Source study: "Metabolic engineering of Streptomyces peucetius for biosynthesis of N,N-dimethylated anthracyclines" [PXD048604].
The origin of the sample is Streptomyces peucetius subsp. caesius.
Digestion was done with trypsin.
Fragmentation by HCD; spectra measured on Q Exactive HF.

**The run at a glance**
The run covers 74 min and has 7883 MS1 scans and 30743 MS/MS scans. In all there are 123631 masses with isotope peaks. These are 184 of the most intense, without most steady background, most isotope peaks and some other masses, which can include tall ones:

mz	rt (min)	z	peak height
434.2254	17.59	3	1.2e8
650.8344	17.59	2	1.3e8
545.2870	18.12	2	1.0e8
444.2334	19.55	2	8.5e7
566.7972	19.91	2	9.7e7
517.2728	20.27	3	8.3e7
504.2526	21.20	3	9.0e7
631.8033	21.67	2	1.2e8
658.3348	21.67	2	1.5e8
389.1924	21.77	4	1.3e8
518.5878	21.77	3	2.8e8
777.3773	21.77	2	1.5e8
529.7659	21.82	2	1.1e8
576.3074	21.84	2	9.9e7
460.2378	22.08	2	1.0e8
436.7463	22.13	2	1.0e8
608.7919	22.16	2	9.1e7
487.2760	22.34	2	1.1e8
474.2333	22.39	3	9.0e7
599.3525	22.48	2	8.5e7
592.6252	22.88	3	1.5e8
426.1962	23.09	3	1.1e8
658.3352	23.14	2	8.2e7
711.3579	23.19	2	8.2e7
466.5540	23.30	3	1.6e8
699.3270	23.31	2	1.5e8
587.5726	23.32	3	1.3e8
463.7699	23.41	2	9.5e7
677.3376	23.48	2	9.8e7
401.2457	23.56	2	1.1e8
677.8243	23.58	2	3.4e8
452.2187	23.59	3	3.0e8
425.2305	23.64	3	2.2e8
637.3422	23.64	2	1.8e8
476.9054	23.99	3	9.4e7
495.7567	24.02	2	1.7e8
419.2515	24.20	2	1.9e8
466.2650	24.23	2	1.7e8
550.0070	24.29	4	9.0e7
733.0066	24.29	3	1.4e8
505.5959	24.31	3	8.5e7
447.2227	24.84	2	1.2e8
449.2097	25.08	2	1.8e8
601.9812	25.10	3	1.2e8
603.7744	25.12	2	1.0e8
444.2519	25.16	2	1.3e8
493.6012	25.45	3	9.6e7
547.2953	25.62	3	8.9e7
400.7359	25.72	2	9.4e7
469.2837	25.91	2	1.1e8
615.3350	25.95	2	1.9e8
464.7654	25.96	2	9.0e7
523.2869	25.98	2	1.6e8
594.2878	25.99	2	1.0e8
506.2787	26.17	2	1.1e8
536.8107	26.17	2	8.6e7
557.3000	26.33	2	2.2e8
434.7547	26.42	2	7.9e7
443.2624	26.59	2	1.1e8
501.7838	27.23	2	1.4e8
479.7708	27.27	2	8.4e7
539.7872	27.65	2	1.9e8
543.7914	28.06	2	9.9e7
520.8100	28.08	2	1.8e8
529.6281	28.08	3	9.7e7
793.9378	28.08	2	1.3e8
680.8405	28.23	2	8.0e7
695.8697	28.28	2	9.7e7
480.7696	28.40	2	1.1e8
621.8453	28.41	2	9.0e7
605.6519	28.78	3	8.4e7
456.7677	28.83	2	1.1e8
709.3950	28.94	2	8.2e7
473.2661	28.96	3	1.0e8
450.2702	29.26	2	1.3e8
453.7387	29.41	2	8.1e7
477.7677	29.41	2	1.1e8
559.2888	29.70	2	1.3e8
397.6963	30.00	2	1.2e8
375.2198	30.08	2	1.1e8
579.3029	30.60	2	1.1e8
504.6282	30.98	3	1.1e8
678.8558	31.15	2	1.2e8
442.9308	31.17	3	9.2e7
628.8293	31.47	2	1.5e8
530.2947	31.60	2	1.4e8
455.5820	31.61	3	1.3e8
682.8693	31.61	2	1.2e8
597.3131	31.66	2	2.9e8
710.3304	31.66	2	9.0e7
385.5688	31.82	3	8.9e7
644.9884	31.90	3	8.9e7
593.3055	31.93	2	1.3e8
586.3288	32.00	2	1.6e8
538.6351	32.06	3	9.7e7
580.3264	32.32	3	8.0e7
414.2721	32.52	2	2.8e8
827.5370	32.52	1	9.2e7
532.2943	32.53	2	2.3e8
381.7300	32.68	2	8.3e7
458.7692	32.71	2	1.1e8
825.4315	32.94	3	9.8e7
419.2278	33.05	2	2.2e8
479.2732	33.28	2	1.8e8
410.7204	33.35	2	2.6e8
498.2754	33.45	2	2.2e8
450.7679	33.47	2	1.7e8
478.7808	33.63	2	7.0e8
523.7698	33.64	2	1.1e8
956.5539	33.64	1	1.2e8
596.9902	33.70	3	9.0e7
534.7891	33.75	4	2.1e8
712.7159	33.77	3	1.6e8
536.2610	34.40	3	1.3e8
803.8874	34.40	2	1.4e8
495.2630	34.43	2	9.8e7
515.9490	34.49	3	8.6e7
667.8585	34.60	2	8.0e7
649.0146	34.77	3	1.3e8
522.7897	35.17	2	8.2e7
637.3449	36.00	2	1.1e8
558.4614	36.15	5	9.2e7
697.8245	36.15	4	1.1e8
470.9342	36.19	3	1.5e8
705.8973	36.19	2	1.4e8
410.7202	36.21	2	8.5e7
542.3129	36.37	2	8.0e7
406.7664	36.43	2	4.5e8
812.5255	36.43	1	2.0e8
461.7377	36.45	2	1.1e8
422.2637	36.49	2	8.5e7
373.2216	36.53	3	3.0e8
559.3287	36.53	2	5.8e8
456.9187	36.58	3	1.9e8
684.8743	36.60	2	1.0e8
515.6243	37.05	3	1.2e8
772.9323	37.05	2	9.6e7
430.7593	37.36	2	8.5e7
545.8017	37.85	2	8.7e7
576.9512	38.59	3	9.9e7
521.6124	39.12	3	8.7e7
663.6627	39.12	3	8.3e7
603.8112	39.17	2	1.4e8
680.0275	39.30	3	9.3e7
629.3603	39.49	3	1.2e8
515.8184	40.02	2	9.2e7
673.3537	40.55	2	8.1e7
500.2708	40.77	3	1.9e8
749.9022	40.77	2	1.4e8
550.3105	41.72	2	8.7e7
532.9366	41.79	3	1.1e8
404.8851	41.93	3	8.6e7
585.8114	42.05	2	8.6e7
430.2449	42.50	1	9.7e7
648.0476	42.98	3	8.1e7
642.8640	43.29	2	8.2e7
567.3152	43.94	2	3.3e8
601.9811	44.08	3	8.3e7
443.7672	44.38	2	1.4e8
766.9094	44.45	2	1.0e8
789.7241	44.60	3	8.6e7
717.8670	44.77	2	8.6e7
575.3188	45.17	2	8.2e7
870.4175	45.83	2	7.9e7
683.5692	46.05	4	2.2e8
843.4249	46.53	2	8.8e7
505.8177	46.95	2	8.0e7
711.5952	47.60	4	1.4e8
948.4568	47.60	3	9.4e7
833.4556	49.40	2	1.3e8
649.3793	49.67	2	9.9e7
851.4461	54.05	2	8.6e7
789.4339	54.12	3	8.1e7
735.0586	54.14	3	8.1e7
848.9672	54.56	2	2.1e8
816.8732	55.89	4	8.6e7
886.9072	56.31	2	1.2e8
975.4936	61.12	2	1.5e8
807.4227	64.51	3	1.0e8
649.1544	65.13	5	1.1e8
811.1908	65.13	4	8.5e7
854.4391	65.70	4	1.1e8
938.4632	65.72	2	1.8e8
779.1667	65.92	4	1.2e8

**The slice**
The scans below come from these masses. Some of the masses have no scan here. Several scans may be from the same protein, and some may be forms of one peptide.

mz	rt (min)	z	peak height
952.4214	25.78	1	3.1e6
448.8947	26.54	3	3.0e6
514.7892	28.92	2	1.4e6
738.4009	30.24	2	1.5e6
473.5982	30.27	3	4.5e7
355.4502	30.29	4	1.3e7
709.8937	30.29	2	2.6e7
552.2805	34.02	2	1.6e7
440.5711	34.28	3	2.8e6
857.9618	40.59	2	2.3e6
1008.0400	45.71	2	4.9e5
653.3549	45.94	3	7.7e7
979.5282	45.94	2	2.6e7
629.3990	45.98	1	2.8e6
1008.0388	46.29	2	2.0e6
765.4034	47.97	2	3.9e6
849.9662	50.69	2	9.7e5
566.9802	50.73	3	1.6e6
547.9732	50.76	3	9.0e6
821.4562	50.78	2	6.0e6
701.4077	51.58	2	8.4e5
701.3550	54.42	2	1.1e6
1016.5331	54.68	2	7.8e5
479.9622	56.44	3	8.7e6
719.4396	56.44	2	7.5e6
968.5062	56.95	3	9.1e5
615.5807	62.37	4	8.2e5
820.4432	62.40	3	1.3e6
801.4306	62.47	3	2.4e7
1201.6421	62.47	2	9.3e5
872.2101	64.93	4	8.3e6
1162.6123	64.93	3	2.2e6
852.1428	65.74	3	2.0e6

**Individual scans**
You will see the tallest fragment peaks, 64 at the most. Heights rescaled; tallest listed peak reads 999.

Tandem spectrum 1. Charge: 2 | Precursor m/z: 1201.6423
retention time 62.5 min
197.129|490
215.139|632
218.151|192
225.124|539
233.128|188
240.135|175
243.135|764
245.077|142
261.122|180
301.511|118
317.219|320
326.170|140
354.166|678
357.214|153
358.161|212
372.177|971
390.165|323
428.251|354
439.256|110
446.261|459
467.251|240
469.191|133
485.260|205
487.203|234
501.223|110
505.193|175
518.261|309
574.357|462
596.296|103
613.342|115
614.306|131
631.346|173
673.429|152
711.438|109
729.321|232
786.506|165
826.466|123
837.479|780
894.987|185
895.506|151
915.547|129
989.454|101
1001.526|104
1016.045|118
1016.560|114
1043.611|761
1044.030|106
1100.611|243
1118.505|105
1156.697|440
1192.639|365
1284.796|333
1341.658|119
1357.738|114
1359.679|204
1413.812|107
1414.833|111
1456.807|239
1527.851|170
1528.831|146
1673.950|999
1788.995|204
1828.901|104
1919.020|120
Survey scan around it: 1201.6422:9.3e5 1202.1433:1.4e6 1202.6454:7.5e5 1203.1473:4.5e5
Identified fragments: 218.151 y2 +AK, 317.219 y3 +V, 446.261 y4 +E, 574.357 y5 +K, 673.429 y6 +V, 786.506 y7 +L, 915.547 y8 +E, 1043.611 y10 +GA, 1156.697 y11 +I, 1284.796 y12 +K, 1413.812 y13 +E, 1673.950 y15 +PY, 837.479 y15 2+, 1788.995 y16 +D, 894.987 y16 2+, 1016.045 y18 2+ +LE, 243.135 b2 +EI, 372.177 b3 +E, 485.260 b4 +L, 614.306 b5 +E, 729.321 b6 +D, 989.454 b8 +PY, 1118.505 b9 +E, 1359.679 b11 +KI, 1828.901 b16, 428.251 y4-H2O, 225.124 b2-H2O, 354.166 b3-H2O, 467.251 b4-H2O, 596.296 b5-H2O, 1341.658 b11-H2O, 215.139 a2, 1192.639 p-H2O 2+, 233.128 int(PY-CO), 245.077 int(ED), 261.122 int(PY), 357.214 int(VKE), 358.161 int(LED), 390.165 int(PYE), 487.203 int(ELED), 505.193 int(EDPY), 518.261 int(PYEK), 631.346 int(PYEKI)
Likeliest peptide: EIELEDPYEKIGAELVKEVAK (very strong, 99%)
Protein: Chaperonin GroEL (groL, A0ABY6I7C9)

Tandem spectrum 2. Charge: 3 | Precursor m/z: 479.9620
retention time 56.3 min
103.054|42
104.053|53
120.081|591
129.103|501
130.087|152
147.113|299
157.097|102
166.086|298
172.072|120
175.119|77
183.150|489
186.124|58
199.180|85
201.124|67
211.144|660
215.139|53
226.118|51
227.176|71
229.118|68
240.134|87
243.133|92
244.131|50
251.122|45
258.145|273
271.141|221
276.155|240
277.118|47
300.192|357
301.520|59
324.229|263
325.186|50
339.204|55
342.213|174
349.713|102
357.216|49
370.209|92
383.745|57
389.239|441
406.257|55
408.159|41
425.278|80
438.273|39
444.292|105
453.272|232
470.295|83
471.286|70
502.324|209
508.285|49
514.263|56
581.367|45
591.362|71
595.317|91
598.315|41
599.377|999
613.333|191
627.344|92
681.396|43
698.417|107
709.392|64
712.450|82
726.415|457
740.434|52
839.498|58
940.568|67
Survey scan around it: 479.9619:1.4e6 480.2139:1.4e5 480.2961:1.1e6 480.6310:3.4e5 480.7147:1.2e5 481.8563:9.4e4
Identified fragments: 147.113 y1 +K, 276.155 y2 +E, 389.239 y3 +L, 502.324 y4 +L, 599.377 y5 +P, 300.192 y5 2+, 940.568 y8 +DLL, 157.097 b2 +VG, 271.141 b3 +N, 370.209 b4 +V, 613.333 b6 +KD, 726.415 b7 +L, 839.498 b8 +L, 130.087 y1-NH3, 258.145 y2-H2O, 581.367 y5-H2O, 595.317 b6-H2O, 709.392 b7-NH3, 129.103 a2, 342.213 a4, 698.417 a7, 172.072 int(GN), 183.150 int(LP-CO), 199.180 int(LL-CO), 201.124 int(DL-CO), 211.144 int(LP), 215.139 int(LE-CO), 227.176 int(LL), 229.118 int(DL), 243.133 int(LE), 244.131 int(KD), 324.229 int(LLP), 357.216 int(KDL), 453.272 int(PLLE), 470.295 int(KDLL)
Likeliest peptide: VGNVKDLLPLLEK (very strong, 99%)
Protein: Chaperonin GroEL (groL, A0ABY6I7C9)

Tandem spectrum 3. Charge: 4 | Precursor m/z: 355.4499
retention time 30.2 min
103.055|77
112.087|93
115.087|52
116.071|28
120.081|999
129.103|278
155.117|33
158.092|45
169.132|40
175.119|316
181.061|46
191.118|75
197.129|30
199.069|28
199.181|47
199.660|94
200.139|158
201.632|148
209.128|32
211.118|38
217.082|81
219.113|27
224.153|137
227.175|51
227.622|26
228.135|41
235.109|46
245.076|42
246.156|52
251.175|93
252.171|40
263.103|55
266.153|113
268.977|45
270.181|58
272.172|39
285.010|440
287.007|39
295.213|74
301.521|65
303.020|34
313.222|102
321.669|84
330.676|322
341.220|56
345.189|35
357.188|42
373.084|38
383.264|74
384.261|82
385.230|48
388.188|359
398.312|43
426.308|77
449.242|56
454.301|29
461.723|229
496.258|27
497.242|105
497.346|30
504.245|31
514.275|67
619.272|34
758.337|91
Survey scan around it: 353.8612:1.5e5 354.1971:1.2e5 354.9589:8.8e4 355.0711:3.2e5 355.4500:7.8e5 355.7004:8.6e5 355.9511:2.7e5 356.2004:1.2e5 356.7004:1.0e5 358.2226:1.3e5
Identified fragments: 175.119 y1 +R, 201.632 y3 2+ +AR, 266.153 y4 2+ +E, 330.676 y5 2+ +E, 388.188 y6 2+ +D, 461.723 y7 2+ +F, 497.242 y8 2+ +A, 200.139 b2 +AK, 313.222 b3 +I, 426.308 b4 +I, 497.346 b5 +A, 158.092 y1-NH3, 385.230 y3-NH3, 514.275 y4-NH3, 321.669 y5-H2O 2+, 758.337 y6-NH3, 295.213 b3-H2O, 398.312 a4, 191.118 int(AF-CO), 199.181 int(II-CO), 217.082 int(DE-CO), 219.113 int(AF), 227.175 int(II), 235.109 int(FD-CO), 245.076 int(DE), 263.103 int(FD), 357.188 int(EAR), 112.087 imm(R-NH3), 120.081 imm(F)
Likeliest peptide: AKIIAFDEEARR (very strong, 99%)
Protein: Chaperonin GroEL (groL, A0ABY6I7C9)

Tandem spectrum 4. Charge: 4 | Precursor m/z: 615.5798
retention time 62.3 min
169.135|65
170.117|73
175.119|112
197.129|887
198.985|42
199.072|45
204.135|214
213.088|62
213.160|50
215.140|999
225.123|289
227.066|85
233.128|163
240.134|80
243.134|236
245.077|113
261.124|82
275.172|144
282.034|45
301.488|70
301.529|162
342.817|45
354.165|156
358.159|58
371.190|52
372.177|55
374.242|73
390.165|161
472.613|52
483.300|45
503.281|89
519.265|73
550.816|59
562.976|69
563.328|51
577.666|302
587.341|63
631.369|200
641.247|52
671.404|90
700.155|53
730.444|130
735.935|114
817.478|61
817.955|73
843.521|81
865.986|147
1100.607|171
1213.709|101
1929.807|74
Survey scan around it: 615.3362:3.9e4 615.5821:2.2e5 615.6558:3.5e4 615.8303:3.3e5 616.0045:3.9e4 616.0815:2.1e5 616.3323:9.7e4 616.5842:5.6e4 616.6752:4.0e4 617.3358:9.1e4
Identified fragments: none
Likeliest peptide: no reliable match

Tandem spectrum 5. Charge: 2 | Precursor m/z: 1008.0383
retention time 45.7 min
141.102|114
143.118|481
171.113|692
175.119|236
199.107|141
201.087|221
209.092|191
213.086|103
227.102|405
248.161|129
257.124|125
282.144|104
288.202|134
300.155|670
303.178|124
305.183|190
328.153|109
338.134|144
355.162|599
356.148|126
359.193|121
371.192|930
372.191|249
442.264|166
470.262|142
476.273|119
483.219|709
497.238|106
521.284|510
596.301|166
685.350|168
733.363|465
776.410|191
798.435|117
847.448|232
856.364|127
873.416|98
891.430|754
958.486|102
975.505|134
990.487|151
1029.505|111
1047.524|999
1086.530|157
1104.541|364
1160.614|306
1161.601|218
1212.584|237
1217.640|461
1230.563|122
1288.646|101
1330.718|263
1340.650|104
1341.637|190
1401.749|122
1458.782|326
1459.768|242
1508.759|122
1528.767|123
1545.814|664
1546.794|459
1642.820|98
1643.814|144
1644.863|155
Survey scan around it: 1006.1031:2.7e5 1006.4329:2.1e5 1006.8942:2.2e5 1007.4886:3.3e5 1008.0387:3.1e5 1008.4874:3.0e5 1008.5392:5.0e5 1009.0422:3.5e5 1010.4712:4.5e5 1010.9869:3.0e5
Identified fragments: 248.161 y2 +TK, 476.273 y4 +VE, 776.410 y6 +K[Carbamidomethyl]D, 847.448 y7 +A, 975.505 y8 +Q, 1104.541 y9 +E, 1217.640 y10 +L, 1330.718 y11 +L, 1401.749 y12 +A, 1458.782 y13 +G, 1545.814 y14 +S, 1644.863 y15 +V, 171.113 b2 +AV, 300.155 b3 +E, 371.192 b4 +A, 470.262 b5 +V, 685.350 b8 +SGA, 798.435 b9 +L, 359.193 y3-H2O, 958.486 y8-NH3, 1086.530 y9-H2O, 1528.767 y14-NH3, 282.144 b3-H2O, 596.301 b7-H2O, 143.118 a2, 442.264 a5, 201.087 int(EA)
Likeliest peptide: AVEAVSGALLEQAK[Carbamidomethyl]DVETK (weak, 60%); else AVEAVSGALLEQAKD[Carbamidomethyl]VETK (very weak, 10%)
The doubt is over which residue is modified.
Protein: Chaperonin GroEL (groL, A0ABY6I7C9), if the peptide is right

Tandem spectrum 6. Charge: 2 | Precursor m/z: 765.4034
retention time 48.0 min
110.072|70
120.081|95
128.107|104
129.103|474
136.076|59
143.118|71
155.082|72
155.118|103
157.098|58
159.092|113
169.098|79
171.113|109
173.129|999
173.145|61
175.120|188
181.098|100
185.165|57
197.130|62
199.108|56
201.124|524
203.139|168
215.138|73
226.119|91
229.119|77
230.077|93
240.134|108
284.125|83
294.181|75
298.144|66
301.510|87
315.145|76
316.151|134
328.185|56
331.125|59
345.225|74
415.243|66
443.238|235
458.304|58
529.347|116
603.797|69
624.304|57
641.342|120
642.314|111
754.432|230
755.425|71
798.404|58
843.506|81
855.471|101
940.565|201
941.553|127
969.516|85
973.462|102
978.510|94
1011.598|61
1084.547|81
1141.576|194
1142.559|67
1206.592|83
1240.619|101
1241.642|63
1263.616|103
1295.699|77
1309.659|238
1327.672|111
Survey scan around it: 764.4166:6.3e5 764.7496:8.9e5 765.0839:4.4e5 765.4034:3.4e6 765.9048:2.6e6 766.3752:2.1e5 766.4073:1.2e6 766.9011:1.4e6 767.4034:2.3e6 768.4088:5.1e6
Identified fragments: 203.139 y2 +IA, 443.238 b4, 641.342 b6 +PT, 754.432 b7 +I, 855.471 b8 +T, 969.516 b9 +N, 1084.547 b10 +D, 1141.576 b11 +G, 1240.619 b12 +V, 1327.672 b13 +S, 624.304 b6-NH3, 1309.659 b13-H2O, 415.243 a4, 226.119 int(GAP), 315.145 int(WGA), 331.125 int(TND), 642.314 int(PTITND), 159.092 imm(W)
Likeliest peptide: KWGAPTITNDGVSIA (very strong, 99%)
Protein: Chaperonin GroEL (groL, A0ABY6I7C9)

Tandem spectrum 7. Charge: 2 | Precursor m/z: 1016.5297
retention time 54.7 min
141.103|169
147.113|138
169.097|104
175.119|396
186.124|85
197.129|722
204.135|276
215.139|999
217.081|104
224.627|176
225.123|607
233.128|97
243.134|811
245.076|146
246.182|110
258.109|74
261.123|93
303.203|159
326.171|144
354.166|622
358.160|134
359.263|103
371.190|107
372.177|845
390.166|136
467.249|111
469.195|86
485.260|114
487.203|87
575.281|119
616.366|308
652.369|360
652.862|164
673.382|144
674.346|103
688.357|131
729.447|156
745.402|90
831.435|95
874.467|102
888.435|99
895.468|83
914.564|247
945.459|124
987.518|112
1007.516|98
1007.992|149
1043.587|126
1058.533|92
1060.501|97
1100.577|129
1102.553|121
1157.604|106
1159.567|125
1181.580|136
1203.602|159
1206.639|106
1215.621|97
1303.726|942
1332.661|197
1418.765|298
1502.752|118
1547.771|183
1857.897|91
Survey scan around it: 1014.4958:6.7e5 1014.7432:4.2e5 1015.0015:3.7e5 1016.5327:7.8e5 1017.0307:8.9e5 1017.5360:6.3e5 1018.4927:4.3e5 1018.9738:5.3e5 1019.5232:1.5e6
Against scan 1, this peptide measures about 370.23 Da lighter. The peaks in common include scan 1's b2, b3 and b4. Shifted by that mass, divided by the ion's charge: scan 1's y12 to 914.564 (y8 here), y15 to 1303.726 (y11 here), y15 2+ to 652.369 (y11 2+ here), y16 to 1418.765 (y12 here).
Identified fragments: 147.113 y1 +K, 246.182 y2 +V, 359.263 y3 +L, 616.366 y6 +GAE, 729.447 y7 +I, 914.564 y8 +K[Carbamidomethyl], 1303.726 y11 +PYE, 652.369 y11 2+, 1418.765 y12 +D, 1547.771 y13 +E, 895.468 y15 2+ +EL, 243.134 b2 +EI, 372.177 b3 +E, 485.260 b4 +L, 225.123 b2-H2O, 354.166 b3-H2O, 467.249 b4-H2O, 215.139 a2, 1007.516 p-H2O 2+, 217.081 int(ED-CO), 233.128 int(PY-CO), 245.076 int(ED), 258.109 int(GAE), 261.123 int(PY), 358.160 int(LED), 371.190 int(IGAE), 390.166 int(PYE), 487.203 int(ELED), 575.281 int(PYEK[Carbamidomethyl])
Likeliest peptide: EIELEDPYEK[Carbamidomethyl]IGAELVK (moderate, 70%)
Protein: Chaperonin GroEL (groL, A0ABY6I7C9), if the peptide is right

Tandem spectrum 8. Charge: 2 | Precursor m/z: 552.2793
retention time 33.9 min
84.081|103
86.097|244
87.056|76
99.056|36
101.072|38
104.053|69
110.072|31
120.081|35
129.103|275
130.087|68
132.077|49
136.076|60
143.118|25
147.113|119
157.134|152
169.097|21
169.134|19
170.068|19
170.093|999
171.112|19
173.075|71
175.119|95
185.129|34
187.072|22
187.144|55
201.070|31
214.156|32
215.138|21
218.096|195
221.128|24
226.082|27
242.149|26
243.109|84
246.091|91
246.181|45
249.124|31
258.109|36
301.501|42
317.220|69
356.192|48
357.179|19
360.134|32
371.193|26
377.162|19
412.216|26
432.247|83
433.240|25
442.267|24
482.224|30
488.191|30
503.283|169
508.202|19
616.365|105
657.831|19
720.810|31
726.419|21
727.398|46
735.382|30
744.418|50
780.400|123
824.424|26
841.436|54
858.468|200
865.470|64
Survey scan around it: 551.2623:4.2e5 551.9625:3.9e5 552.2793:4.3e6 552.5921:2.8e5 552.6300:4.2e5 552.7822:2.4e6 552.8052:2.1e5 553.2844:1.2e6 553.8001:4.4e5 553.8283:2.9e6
Identified fragments: 147.113 y1 +K, 246.181 y2 +V, 317.220 y3 +A, 432.247 y4 +D, 503.283 y5 +A, 616.365 y6 +L, 744.418 y7 +Q, 858.468 y8 +N, 246.091 b2 +[Carbamidomethyl]-GM, 360.134 b3 +N, 488.191 b4 +Q, 129.103 y1-H2O, 130.087 y1-NH3, 726.419 y7-H2O, 727.398 y7-NH3, 841.436 y8-NH3, 87.056 a1, 218.096 a2, 258.109 int(ADA), 356.192 int(NQL), 357.179 int(ADAV), 371.193 int(LADA), 84.081 imm(K-NH3), 86.097 imm(L/I), 101.072 imm(Q), 104.053 imm(M)
Likeliest peptide: [Carbamidomethyl]-GMNQLADAVK (moderate, 70%)
Protein: Chaperonin GroEL (groL, A0ABY6I7C9), if the peptide is right

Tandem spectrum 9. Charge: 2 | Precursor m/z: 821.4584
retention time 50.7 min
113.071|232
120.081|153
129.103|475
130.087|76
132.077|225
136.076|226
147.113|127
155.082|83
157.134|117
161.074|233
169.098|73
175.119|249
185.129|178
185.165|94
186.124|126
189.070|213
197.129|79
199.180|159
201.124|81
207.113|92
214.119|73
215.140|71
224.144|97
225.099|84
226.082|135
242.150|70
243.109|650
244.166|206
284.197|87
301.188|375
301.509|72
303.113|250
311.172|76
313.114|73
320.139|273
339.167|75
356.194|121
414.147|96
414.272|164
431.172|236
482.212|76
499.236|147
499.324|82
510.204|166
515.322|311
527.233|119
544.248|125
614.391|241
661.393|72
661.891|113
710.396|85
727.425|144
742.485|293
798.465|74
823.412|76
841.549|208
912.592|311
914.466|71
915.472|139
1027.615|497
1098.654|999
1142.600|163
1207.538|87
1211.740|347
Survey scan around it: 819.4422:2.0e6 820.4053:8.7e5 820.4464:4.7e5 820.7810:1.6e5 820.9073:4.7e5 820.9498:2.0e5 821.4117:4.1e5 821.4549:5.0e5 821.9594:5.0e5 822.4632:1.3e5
Identified fragments: 147.113 y1 +K, 244.166 y2 +P, 301.188 y3 +G, 414.272 y4 +L, 515.322 y5 +T, 614.391 y6 +V, 742.485 y7 +K, 841.549 y8 +V, 912.592 y9 +A, 1027.615 y10 +D, 1098.654 y11 +A, 1211.740 y12 +L, 727.425 y14 2+ +NQ, 189.070 b2 +GM, 303.113 b3 +N, 431.172 b4 +Q, 129.103 y1-H2O, 130.087 y1-NH3, 661.393 y13-H2O 2+, 661.891 y13-NH3 2+, 414.147 b4-NH3, 527.233 b5-NH3, 161.074 a2, 155.082 int(GP), 157.134 int(LA-CO), 185.129 int(LA), 197.129 int(TL-H2O), 201.124 int(VT), 215.140 int(TL), 242.150 int(QL), 243.109 int(NQ), 356.194 int(NQL)
Likeliest peptide: GMNQLADAVKVTLGPK (very strong, 99%)
Protein: Chaperonin GroEL (groL, A0ABY6I7C9)

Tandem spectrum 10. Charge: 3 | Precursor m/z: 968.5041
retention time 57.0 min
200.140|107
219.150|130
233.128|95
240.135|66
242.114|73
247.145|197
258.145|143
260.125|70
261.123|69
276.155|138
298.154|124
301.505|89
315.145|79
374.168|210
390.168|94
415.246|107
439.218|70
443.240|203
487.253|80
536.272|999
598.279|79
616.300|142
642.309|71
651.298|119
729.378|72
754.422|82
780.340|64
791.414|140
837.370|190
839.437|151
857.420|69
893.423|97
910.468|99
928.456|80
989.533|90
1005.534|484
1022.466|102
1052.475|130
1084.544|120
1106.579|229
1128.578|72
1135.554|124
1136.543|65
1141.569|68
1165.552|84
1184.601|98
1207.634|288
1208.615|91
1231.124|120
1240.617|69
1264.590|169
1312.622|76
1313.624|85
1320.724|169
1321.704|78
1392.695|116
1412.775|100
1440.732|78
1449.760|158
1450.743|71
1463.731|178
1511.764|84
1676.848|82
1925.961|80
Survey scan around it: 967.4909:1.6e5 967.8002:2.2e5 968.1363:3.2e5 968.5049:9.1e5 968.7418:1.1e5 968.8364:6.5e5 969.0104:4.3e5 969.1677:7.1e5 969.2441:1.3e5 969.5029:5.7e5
Compared with scan 6, this peptide measures about 1373.70 Da heavier. Recurring here: that scan's b4, b7, b10, b11 and b12.
Identified fragments: 276.155 y2 +EK, 439.218 y3 +Y, 536.272 y4 +P, 651.298 y5 +D, 780.340 y6 +E, 893.423 y7 +L, 1022.466 y8 +E, 1135.554 y9 +I, 1264.590 y10 +E, 1392.695 y11 +K, 1463.731 y12 +A, 910.468 y16 2+, 1231.124 y22 2+, 443.240 b4, 754.422 b7 +PTI, 1084.544 b10 +TND, 1141.569 b11 +G, 1240.617 b12 +V, 1440.732 b14 +SI, 1511.764 b15 +A, 1184.601 b22 2+, 258.145 y2-H2O, 260.125 y4-NH3 2+, 298.154 b2-NH3, 415.246 a4, 200.140 int(AK), 233.128 int(PY-CO), 261.123 int(PY), 315.145 int(WGA), 390.168 int(PYE), 642.309 int(PTITND)
Likeliest peptide: KWGAPTITNDGVSIAKEIELEDPYEK (strong, 90%)
Protein: Chaperonin GroEL (groL, A0ABY6I7C9)

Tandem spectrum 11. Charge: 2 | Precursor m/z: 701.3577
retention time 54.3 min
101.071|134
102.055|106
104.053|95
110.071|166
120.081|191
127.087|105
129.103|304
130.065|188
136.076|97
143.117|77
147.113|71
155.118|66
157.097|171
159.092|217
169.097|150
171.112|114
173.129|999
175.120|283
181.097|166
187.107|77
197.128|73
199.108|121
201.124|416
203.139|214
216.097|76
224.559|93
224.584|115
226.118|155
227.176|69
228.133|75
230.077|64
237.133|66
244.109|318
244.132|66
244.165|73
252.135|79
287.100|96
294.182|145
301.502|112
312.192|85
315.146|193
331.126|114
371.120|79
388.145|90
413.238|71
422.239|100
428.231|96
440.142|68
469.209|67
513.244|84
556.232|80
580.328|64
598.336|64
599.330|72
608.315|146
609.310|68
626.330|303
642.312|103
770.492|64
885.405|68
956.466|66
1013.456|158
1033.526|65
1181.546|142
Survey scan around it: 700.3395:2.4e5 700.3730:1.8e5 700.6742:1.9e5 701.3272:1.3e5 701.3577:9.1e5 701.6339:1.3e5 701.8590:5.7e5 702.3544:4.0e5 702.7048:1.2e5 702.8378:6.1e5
Relative to scan 6, this peptide measures about 128.09 Da lighter. The peaks in common include that scan's y2. Moved by the same mass: scan 6's b4 to 315.146 (b3 here), b6 to 513.244 (b5 here), b7 to 626.330 (b6 here).
Identified fragments: 203.139 y2 +IA, 244.109 b2 +WG, 315.146 b3 +A, 513.244 b5 +PT, 626.330 b6 +I, 1013.456 b10, 608.315 b6-H2O, 1181.546 b12-H2O, 598.336 a6, 226.118 int(GAP), 287.100 int(NDG), 294.182 int(PTI-H2O), 312.192 int(PTI), 331.126 int(TND), 388.145 int(TNDG), 413.238 int(PTIT), 642.312 int(PTITND), 159.092 imm(W)
Likeliest peptide: WGAPTITNDGVSIA (very strong, 99%)
Protein: Chaperonin GroEL (groL, A0ABY6I7C9)

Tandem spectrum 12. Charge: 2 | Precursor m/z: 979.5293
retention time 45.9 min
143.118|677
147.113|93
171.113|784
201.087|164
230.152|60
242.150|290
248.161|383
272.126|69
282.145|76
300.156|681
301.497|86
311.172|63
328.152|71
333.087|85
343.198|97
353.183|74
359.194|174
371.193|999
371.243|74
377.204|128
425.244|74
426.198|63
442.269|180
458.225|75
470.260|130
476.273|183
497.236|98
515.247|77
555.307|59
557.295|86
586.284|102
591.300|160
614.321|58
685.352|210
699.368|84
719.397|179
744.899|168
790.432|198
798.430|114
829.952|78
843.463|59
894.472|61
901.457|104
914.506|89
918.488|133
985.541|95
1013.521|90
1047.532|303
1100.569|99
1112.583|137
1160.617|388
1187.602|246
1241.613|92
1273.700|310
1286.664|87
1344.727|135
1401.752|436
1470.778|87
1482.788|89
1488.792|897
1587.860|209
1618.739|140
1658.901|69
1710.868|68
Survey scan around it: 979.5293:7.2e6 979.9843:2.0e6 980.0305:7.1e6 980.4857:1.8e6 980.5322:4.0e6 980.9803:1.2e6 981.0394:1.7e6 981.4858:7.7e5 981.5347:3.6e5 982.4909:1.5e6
Identified fragments: 147.113 y1 +K, 248.161 y2 +T, 377.204 y3 +E, 476.273 y4 +V, 591.300 y5 +D, 719.397 y6 +K, 790.432 y7 +A, 918.488 y8 +Q, 1047.532 y9 +E, 1160.617 y10 +L, 1273.700 y11 +L, 1344.727 y12 +A, 1401.752 y13 +G, 1488.792 y14 +S, 744.899 y14 2+, 1587.860 y15 +V, 1658.901 y16 +A, 829.952 y16 2+, 894.472 y17 2+ +E, 171.113 b2 +AV, 300.156 b3 +E, 371.193 b4 +A, 470.260 b5 +V, 557.295 b6 +S, 614.321 b7 +G, 685.352 b8 +A, 798.430 b9 +L, 1482.788 b15, 230.152 y2-H2O, 359.194 y3-H2O, 901.457 y8-NH3, 1470.778 y14-H2O, 282.145 b3-H2O, 353.183 b4-H2O, 143.118 a2, 343.198 a4, 442.269 a5, 201.087 int(EA)
Likeliest peptide: AVEAVSGALLEQAKDVETK (very strong, 99%)
Protein: Chaperonin GroEL (groL, A0ABY6I7C9)
Probable second peptide in the scan: AVAVGC[Carbamidomethyl]DVSDAAQVEAAVAR, 2+, precursor 979.98. Ions: 242.150 b3, 914.506 y9, 985.541 y10, 1100.569 y11, 1187.602 y12, 1286.664 y13

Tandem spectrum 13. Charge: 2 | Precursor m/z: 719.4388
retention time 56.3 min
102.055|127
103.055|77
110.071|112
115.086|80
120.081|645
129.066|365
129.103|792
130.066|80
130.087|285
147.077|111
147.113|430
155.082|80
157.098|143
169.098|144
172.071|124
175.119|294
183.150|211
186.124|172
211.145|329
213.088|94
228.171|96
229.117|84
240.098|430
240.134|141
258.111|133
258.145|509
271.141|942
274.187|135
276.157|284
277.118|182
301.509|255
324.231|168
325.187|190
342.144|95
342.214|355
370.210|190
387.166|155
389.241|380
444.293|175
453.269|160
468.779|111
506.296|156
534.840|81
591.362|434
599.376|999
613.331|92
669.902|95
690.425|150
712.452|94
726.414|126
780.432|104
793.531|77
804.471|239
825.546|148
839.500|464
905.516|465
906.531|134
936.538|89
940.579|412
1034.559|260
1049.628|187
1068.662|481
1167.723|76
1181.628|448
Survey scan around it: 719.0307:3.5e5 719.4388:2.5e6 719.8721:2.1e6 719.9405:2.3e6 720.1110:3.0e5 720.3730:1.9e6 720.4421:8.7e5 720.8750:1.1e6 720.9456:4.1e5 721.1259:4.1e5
Same neutral mass as scan 2, in a different charge state and at about the same time. Recurring here: that scan's b6, b7, b8, y1, y2, y3, y5 and y8.
Identified fragments: 147.113 y1 +K, 276.157 y2 +E, 389.241 y3 +L, 599.376 y5 +PL, 712.452 y6 +L, 825.546 y7 +L, 940.579 y8 +D, 1068.662 y9 +K, 534.840 y9 2+, 1167.723 y10 +V, 669.902 y12 2+ +GN, 157.098 b2 +VG, 271.141 b3 +N, 370.210 b4 +V, 613.331 b6 +KD, 726.414 b7 +L, 839.500 b8 +L, 936.538 b9 +P, 468.779 b9 2+, 1049.628 b10 +L, 130.087 y1-NH3, 258.145 y2-H2O, 129.103 a2, 342.214 a4, 172.071 int(GN), 183.150 int(LP-CO), 211.145 int(LP), 228.171 int(VK), 229.117 int(DL), 324.231 int(LLP), 453.269 int(PLLE), 102.055 imm(E)
Likeliest peptide: VGNVKDLLPLLEK (very strong, 99%)
Protein: Chaperonin GroEL (groL, A0ABY6I7C9)
Probable second peptide in the scan: EQFETNVFGLVR, 2+, precursor 719.87. Ions: 175.119 y1, 258.111 b2, 274.187 y2, 444.293 y4, 591.362 y5, 690.425 y6, 804.471 y7, 905.516 y8, 1034.559 y9, 1181.628 y10

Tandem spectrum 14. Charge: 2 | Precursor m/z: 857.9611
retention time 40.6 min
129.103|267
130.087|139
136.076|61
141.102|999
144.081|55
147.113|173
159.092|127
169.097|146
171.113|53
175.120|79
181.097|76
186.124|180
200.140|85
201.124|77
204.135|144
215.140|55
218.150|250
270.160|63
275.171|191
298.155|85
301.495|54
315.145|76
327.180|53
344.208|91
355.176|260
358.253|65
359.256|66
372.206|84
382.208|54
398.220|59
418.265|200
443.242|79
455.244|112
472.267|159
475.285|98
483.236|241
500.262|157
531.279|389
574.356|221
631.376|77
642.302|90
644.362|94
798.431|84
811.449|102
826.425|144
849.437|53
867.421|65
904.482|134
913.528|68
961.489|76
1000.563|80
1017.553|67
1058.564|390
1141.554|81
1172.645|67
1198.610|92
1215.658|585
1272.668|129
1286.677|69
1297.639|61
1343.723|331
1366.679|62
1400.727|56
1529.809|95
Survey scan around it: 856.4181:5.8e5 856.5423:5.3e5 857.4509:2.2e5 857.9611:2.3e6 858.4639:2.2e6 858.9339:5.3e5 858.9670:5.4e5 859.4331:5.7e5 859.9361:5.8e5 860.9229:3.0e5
Identified fragments: 147.113 y1 +K, 218.150 y2 +A, 418.265 y4 +SI, 574.356 y6 +GV, 904.482 y9 +TND, 1017.553 y10 +I, 1215.658 y12 +PT, 1286.677 y13 +A, 1343.723 y14 +G, 1529.809 y15 +W, 186.124 b1 +[Carbamidomethyl]-K, 372.206 b2 +W, 500.262 b4 +GA, 811.449 b7 +PTI, 1141.554 b10 +TND, 1297.639 b12 +GV, 129.103 y1-H2O, 130.087 y1-NH3, 200.140 y2-H2O, 201.124 y2-NH3, 1198.610 y12-NH3, 355.176 b2-NH3, 483.236 b4-NH3, 1366.679 b13-H2O, 344.208 a2, 472.267 a4, 849.437 p-NH3 2+, 141.102 int(AP-CO), 169.097 int(AP), 215.140 int(TI), 315.145 int(WGA), 159.092 imm(W)
Likeliest peptide: [Carbamidomethyl]-KWGAPTITNDGVSIAK (weak, 50%); else K[Carbamidomethyl]WGAPTITNDGVSIAK (very weak, 35%)
The doubt is over which residue is modified.
Protein: Chaperonin GroEL (groL, A0ABY6I7C9)

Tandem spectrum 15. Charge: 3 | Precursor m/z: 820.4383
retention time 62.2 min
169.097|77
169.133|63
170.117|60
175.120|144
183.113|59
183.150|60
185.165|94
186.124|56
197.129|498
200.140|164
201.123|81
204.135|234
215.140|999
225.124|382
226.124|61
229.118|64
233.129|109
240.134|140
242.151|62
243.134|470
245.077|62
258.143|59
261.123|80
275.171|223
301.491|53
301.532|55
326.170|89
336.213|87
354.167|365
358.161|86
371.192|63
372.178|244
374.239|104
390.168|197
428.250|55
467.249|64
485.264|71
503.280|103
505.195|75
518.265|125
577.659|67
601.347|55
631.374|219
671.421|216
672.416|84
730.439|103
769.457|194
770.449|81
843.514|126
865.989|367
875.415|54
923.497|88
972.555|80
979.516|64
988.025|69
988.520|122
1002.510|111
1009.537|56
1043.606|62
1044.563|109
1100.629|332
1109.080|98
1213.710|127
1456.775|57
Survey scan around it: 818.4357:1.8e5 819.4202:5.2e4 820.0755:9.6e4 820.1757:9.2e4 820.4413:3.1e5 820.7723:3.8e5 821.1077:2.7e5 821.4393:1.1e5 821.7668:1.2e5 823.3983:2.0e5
Identified fragments: none
Likeliest peptide: unidentified

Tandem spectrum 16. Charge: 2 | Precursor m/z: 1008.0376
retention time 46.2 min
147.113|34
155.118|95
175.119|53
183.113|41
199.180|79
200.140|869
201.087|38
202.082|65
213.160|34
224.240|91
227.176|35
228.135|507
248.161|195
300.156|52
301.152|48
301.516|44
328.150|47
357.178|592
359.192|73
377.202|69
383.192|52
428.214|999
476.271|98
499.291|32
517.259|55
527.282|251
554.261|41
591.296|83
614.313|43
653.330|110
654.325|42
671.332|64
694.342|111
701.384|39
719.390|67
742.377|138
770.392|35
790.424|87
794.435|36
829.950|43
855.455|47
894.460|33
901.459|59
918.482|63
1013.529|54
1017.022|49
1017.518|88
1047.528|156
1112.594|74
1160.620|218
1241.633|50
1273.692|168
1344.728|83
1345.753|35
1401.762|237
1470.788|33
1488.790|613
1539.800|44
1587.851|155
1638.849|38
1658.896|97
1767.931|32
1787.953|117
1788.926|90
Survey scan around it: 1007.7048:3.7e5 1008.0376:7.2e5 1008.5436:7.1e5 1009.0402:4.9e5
Compared with scan 12, the neutral mass is about 57.02 Da heavier. The peaks in common include scan 12's y11, y12, y13, y14, y15, y16, y16 2+ and y17 2+. Moved by the same mass: scan 12's b2 to 228.135, b3 to 357.178, b4 to 428.214, b5 to 527.282, b6 to 614.313.
Identified fragments: 147.113 y1 +K, 248.161 y2 +T, 377.202 y3 +E, 476.271 y4 +V, 591.296 y5 +D, 719.390 y6 +K, 790.424 y7 +A, 918.482 y8 +Q, 1047.528 y9 +E, 1160.620 y10 +L, 1273.692 y11 +L, 1344.728 y12 +A, 1401.762 y13 +G, 701.384 y13 2+, 1488.790 y14 +S, 1587.851 y15 +V, 794.435 y15 2+, 1658.896 y16 +A, 829.950 y16 2+, 1787.953 y17 +E, 894.460 y17 2+, 228.135 b2 +[Carbamidomethyl]-AV, 357.178 b3 +E, 428.214 b4 +A, 527.282 b5 +V, 614.313 b6 +S, 671.332 b7 +G, 742.377 b8 +A, 855.455 b9 +L, 1539.800 b15, 770.392 b15 2+, 1638.849 b16 +V, 1767.931 b17 +E, 359.192 y3-H2O, 901.459 y8-NH3, 1470.788 y14-H2O, 653.330 b7-H2O, 200.140 a2, 199.180 int(LL-CO), 201.087 int(EA), 227.176 int(LL), 300.156 int(VEA)
Likeliest peptide: [Carbamidomethyl]-AVEAVSGALLEQAKDVETK (moderate, 75%)
Protein: Chaperonin GroEL (groL, A0ABY6I7C9), if the peptide is right

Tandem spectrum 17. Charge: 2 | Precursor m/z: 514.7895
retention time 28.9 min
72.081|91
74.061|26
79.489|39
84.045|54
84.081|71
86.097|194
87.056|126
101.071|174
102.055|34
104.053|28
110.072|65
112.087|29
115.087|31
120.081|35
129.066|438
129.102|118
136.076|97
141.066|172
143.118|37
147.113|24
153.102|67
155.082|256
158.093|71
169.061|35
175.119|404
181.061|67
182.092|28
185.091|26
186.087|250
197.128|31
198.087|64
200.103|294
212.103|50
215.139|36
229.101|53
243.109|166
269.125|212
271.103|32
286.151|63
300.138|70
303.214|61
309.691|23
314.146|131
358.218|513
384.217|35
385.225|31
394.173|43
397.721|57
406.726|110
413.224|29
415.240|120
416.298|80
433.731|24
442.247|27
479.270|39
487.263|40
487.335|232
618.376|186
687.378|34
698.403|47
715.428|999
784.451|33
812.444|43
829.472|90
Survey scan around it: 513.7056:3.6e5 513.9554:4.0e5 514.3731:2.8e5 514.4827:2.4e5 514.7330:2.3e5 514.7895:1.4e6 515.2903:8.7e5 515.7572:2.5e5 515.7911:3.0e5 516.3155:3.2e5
Identified fragments: 175.119 y1 +R, 303.214 y2 +K, 416.298 y3 +L, 487.335 y4 +A, 618.376 y5 +M, 309.691 y5 2+, 715.428 y6 +P, 358.218 y6 2+, 829.472 y7 +N, 415.240 y7 2+, 479.270 y9 2+ +GA, 129.066 b2 +AG, 200.103 b3 +A, 314.146 b4 +N, 158.093 y1-NH3, 698.403 y6-NH3, 812.444 y7-NH3, 406.726 y7-NH3 2+, 442.247 y8-NH3 2+, 182.092 b3-H2O, 394.173 b5-NH3, 101.071 a2, 286.151 a4, 186.087 int(AN), 212.103 int(NP), 229.101 int(PM), 243.109 int(GAN), 300.138 int(PMA), 413.224 int(PMAL), 84.081 imm(K-NH3), 86.097 imm(L/I), 87.056 imm(N), 104.053 imm(M), 112.087 imm(R-NH3)
Likeliest peptide: AGANPMALKR (very strong, 99%)
Protein: Chaperonin GroEL (groL, A0ABY6I7C9)

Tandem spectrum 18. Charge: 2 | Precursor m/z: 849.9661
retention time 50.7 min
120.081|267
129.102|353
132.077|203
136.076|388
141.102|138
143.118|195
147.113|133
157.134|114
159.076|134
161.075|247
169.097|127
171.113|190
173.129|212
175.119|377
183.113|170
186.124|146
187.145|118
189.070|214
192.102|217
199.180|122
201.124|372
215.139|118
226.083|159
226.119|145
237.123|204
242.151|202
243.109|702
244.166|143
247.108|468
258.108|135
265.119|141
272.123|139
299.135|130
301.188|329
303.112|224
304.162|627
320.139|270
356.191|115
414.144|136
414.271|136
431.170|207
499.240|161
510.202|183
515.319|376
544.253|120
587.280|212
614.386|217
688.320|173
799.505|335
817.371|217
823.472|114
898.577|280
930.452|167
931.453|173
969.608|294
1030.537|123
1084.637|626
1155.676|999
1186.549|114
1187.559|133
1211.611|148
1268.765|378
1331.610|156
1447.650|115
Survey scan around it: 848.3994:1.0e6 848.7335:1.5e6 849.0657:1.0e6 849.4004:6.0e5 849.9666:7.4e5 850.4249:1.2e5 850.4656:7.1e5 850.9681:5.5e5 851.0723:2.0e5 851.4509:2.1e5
Against scan 9, this peptide measures about 57.02 Da heavier. Recurring here: scan 9's b3, b4, y1, y2, y3, y4, y5 and y6. Moved by the same mass: that scan's y7 to 799.505, y8 to 898.577, y9 to 969.608, y10 to 1084.637, y11 to 1155.676.
Identified fragments: 147.113 y1 +K, 244.166 y2 +P, 301.188 y3 +G, 414.271 y4 +L, 515.319 y5 +T, 614.386 y6 +V, 799.505 y7 +K[Carbamidomethyl], 898.577 y8 +V, 969.608 y9 +A, 1084.637 y10 +D, 1155.676 y11 +A, 1268.765 y12 +L, 189.070 b2 +GM, 303.112 b3 +N, 431.170 b4 +Q, 544.253 b5 +L, 129.102 y1-H2O, 414.144 b4-NH3, 161.075 a2, 258.108 int(ADA), 356.191 int(NQL)
Likeliest peptide: GMNQLADAVK[Carbamidomethyl]VTLGPK (strong, 90%)
Protein: Chaperonin GroEL (groL, A0ABY6I7C9)

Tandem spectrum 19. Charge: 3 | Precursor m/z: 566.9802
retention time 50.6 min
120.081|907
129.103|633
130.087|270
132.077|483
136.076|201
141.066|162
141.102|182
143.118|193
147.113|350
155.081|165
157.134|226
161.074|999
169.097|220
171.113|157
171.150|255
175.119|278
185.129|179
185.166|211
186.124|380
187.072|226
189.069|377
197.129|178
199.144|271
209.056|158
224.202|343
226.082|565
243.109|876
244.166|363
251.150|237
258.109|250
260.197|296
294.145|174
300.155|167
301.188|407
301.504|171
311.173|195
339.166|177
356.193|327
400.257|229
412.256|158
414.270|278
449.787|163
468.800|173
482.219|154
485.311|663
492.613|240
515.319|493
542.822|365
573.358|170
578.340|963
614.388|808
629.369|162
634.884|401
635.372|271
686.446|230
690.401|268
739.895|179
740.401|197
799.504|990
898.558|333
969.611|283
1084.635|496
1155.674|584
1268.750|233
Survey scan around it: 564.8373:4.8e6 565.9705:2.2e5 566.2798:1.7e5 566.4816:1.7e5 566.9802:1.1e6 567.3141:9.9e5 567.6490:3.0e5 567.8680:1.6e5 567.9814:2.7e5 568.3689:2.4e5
Same neutral mass as scan 18, at another charge and at about the same time. Recurring here: scan 18's y4, y5, y6, y7, y9, y10, y11 and y12.
Identified fragments: 147.113 y1 +K, 244.166 y2 +P, 301.188 y3 +G, 414.270 y4 +L, 515.319 y5 +T, 614.388 y6 +V, 799.504 y7 +K[Carbamidomethyl], 400.257 y7 2+, 449.787 y8 2+ +V, 969.611 y9 +A, 485.311 y9 2+, 1084.635 y10 +D, 542.822 y10 2+, 1155.674 y11 +A, 578.340 y11 2+, 1268.750 y12 +L, 634.884 y12 2+, 189.069 b2 +GM, 129.103 y1-H2O, 130.087 y1-NH3, 690.401 y13-NH3 2+, 161.074 a2, 143.118 int(AV-CO), 155.081 int(GP), 157.134 int(LA-CO), 171.113 int(AV), 185.129 int(LA), 187.072 int(AD), 243.109 int(NQ), 258.109 int(ADA), 300.155 int(LAD), 356.193 int(NQL)
Likeliest peptide: GMNQLADAVK[Carbamidomethyl]VTLGPK (strong, 90%)
Protein: Chaperonin GroEL (groL, A0ABY6I7C9)

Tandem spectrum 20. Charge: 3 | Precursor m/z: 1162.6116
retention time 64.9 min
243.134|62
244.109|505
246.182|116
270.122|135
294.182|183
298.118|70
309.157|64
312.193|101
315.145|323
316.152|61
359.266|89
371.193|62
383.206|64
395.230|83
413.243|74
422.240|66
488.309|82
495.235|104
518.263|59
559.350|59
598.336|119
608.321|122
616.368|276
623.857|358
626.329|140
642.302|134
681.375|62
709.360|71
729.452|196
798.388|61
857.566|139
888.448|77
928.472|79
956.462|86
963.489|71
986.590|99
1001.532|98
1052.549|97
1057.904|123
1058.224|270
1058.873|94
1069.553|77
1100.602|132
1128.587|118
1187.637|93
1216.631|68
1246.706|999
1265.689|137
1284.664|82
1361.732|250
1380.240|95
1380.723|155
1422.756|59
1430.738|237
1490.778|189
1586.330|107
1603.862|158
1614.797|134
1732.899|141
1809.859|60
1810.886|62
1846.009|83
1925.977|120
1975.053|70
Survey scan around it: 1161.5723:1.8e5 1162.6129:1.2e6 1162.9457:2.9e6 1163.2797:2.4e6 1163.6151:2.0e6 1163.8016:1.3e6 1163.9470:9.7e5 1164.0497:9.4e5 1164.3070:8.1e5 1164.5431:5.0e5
Relative to scan 11, this peptide measures about 2084.11 Da heavier. The peaks in common include that scan's b2, b3 and b6.
Identified fragments: 246.182 y2 +VK, 359.266 y3 +L, 488.309 y4 +E, 559.350 y5 +A, 616.368 y6 +G, 729.452 y7 +I, 986.590 y9 +EK, 1246.706 y11 +PY, 623.857 y11 2+, 1361.732 y12 +D, 681.375 y12 2+, 1490.778 y13 +E, 1603.862 y14 +L, 1732.899 y15 +E, 1846.009 y16 +I, 1975.053 y17 +E, 1187.637 y21 2+, 1265.689 y23 2+ +GV, 1380.240 y25 2+ +ND, 1430.738 y26 2+ +T, 1586.330 y29 2+ +PTI, 244.109 b2 +WG, 315.145 b3 +A, 626.329 b6 +PTI, 495.235 b5-H2O, 608.321 b6-H2O, 709.360 b7-H2O, 598.336 a6, 243.134 int(EI), 294.182 int(PTI-H2O), 312.193 int(PTI), 371.193 int(IGAE), 413.243 int(PTIT), 518.263 int(PYEK)
Likeliest peptide: WGAPTITNDGVSIAKEIELEDPYEKIGAELVK (very strong, 99%)
Protein: Chaperonin GroEL (groL, A0ABY6I7C9)

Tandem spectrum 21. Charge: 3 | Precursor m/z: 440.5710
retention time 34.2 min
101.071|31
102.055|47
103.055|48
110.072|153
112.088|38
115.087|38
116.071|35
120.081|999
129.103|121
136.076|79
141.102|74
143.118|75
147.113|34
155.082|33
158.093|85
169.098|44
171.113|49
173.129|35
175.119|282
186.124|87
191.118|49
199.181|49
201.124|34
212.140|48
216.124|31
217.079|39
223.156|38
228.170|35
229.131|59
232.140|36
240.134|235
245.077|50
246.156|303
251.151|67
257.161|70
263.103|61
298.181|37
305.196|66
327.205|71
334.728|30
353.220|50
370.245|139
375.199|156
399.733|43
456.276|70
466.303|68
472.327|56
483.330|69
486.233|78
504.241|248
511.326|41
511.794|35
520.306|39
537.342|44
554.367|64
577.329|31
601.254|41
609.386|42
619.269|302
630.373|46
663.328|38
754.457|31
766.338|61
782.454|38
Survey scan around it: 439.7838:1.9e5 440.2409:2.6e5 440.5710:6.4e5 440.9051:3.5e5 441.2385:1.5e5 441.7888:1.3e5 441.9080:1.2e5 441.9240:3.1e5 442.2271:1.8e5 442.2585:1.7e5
Identified fragments: 175.119 y1 +R, 246.156 y2 +A, 375.199 y3 +E, 504.241 y4 +E, 619.269 y5 +D, 766.338 y6 +F, 257.161 b2 +[Carbamidomethyl]-AK, 370.245 b3 +I, 483.330 b4 +I, 554.367 b5 +A, 158.093 y1-NH3, 229.131 y2-NH3, 486.233 y4-H2O, 601.254 y5-H2O, 240.134 b2-NH3, 120.081 b2-H2O 2+, 353.220 b3-NH3, 466.303 b4-NH3, 537.342 b5-NH3, 399.733 b7-H2O 2+, 101.071 a1, 245.077 int(DE), 263.103 int(FD), 102.055 imm(E), 112.088 imm(R-NH3)
Likeliest peptide: [Carbamidomethyl]-AKIIAFDEEAR (weak, 60%); else AK[Carbamidomethyl]IIAFDEEAR (very weak, 10%)
The doubt is over which residue is modified.
Protein: Chaperonin GroEL (groL, A0ABY6I7C9), if the peptide is right

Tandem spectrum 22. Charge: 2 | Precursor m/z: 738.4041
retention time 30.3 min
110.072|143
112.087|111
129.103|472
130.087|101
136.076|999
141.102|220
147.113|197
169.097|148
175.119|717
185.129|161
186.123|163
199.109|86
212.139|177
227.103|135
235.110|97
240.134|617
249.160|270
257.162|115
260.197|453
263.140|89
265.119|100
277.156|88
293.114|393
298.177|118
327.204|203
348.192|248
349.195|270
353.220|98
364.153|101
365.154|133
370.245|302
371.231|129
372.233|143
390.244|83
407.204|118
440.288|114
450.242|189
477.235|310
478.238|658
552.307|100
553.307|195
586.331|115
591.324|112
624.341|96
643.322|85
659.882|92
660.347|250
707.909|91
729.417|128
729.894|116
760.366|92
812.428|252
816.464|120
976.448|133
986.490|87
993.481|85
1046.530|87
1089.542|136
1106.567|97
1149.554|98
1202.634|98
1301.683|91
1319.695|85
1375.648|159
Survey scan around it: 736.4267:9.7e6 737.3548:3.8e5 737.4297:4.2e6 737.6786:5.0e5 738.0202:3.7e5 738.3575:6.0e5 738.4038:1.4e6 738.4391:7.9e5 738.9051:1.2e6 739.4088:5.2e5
Identified fragments: 175.119 y1 +R, 660.347 y5, 993.481 y8 +AFD, 1106.567 y9 +I, 257.162 b2 +[Carbamidomethyl]-AK, 370.245 b3 +I, 816.464 b7, 1301.683 b11, 643.322 y5-NH3, 976.448 y8-NH3, 1089.542 y9-NH3, 1202.634 y10-NH3, 240.134 b2-NH3, 353.220 b3-NH3, 729.894 p-NH3 2+, 112.087 imm(R-NH3)
Likeliest peptide: [Carbamidomethyl]-AKIIAFDEEARR (very weak, 20%); else AK[Carbamidomethyl]IIAFDEEARR (very weak, 15%)
The doubt is over which residue is modified.
Protein: Chaperonin GroEL (groL, A0ABY6I7C9), if the peptide is right

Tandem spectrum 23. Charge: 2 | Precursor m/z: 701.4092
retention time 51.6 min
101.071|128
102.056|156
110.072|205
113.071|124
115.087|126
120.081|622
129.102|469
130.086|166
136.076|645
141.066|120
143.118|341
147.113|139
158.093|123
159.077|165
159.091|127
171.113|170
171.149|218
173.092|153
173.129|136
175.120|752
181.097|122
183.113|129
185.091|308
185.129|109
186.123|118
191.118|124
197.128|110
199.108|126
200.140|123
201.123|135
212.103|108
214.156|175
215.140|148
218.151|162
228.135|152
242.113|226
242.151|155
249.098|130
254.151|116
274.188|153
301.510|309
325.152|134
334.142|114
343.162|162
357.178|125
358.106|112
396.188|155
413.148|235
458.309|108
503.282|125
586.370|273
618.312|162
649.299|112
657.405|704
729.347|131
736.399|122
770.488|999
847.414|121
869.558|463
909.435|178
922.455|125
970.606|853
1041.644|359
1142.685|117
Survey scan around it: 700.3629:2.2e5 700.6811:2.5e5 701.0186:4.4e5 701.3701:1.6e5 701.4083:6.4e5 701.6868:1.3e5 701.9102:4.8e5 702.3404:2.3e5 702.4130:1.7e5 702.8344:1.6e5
Identified fragments: 175.120 y1 +R, 274.188 y2 +V, 458.309 y4 +AL, 586.370 y5 +Q, 657.405 y6 +A, 770.488 y7 +L, 869.558 y8 +V, 970.606 y9 +T, 1041.644 y10 +A, 1142.685 y11 +T, 159.077 b2 +GT, 158.093 y1-NH3, 141.066 b2-H2O, 242.113 b3-H2O, 343.162 b4-H2O, 101.071 imm(Q)
Likeliest peptide: GTTTATVLAQALVR (very strong, 99%)
Protein: Chaperonin GroEL (groL, A0ABY6I7C9)

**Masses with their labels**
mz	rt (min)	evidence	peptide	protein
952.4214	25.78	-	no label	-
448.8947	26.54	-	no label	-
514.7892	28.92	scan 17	AGANPMALKR	groL
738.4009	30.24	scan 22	[Carbamidomethyl]-AKIIAFDEEARR (only a guess)	groL, if the peptide is right
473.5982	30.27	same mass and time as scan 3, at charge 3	AKIIAFDEEARR	groL
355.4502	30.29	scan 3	AKIIAFDEEARR	groL
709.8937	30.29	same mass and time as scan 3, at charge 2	AKIIAFDEEARR	groL
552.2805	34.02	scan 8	[Carbamidomethyl]-GMNQLADAVK (uncertain)	groL, if the peptide is right
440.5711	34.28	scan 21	[Carbamidomethyl]-AKIIAFDEEAR (uncertain)	groL, if the peptide is right
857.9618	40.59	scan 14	[Carbamidomethyl]-KWGAPTITNDGVSIAK (site uncertain)	groL
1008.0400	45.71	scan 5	AVEAVSGALLEQAK[Carbamidomethyl]DVETK (uncertain)	groL, if the peptide is right
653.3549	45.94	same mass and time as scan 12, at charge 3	AVEAVSGALLEQAKDVETK	groL
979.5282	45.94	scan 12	AVEAVSGALLEQAKDVETK	groL
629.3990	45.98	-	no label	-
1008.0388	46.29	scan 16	[Carbamidomethyl]-AVEAVSGALLEQAKDVETK (uncertain)	groL, if the peptide is right
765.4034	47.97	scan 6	KWGAPTITNDGVSIA	groL
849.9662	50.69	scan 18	GMNQLADAVK[Carbamidomethyl]VTLGPK	groL
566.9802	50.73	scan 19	GMNQLADAVK[Carbamidomethyl]VTLGPK	groL
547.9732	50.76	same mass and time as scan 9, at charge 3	GMNQLADAVKVTLGPK	groL
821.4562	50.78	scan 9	GMNQLADAVKVTLGPK	groL
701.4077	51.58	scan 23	GTTTATVLAQALVR	groL
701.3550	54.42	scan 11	WGAPTITNDGVSIA	groL
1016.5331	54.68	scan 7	EIELEDPYEK[Carbamidomethyl]IGAELVK (uncertain)	groL, if the peptide is right
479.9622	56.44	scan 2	VGNVKDLLPLLEK	groL
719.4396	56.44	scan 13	VGNVKDLLPLLEK	groL
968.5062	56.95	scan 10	KWGAPTITNDGVSIAKEIELEDPYEK	groL
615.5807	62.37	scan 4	no label	-
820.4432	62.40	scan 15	no label	-
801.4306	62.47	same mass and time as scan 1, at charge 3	EIELEDPYEKIGAELVKEVAK	groL
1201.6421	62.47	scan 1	EIELEDPYEKIGAELVKEVAK	groL
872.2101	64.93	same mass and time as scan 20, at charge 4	WGAPTITNDGVSIAKEIELEDPYEKIGAELVK	groL
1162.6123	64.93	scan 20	WGAPTITNDGVSIAKEIELEDPYEKIGAELVK	groL
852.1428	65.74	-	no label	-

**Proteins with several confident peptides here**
- Scans 1, 2, 3, 6, 9, 10, 11, 12, 13, 14, 17, 18, 19, 20 and 23: 12 peptides of Chaperonin GroEL (groL, A0ABY6I7C9). These scans cover residues 2-13, 18-33, 42-78, 87-100, 108-117, 122-140 and 225-237 of its 540 residues. Scans 5, 7, 8, 16, 21 and 22 may belong here too.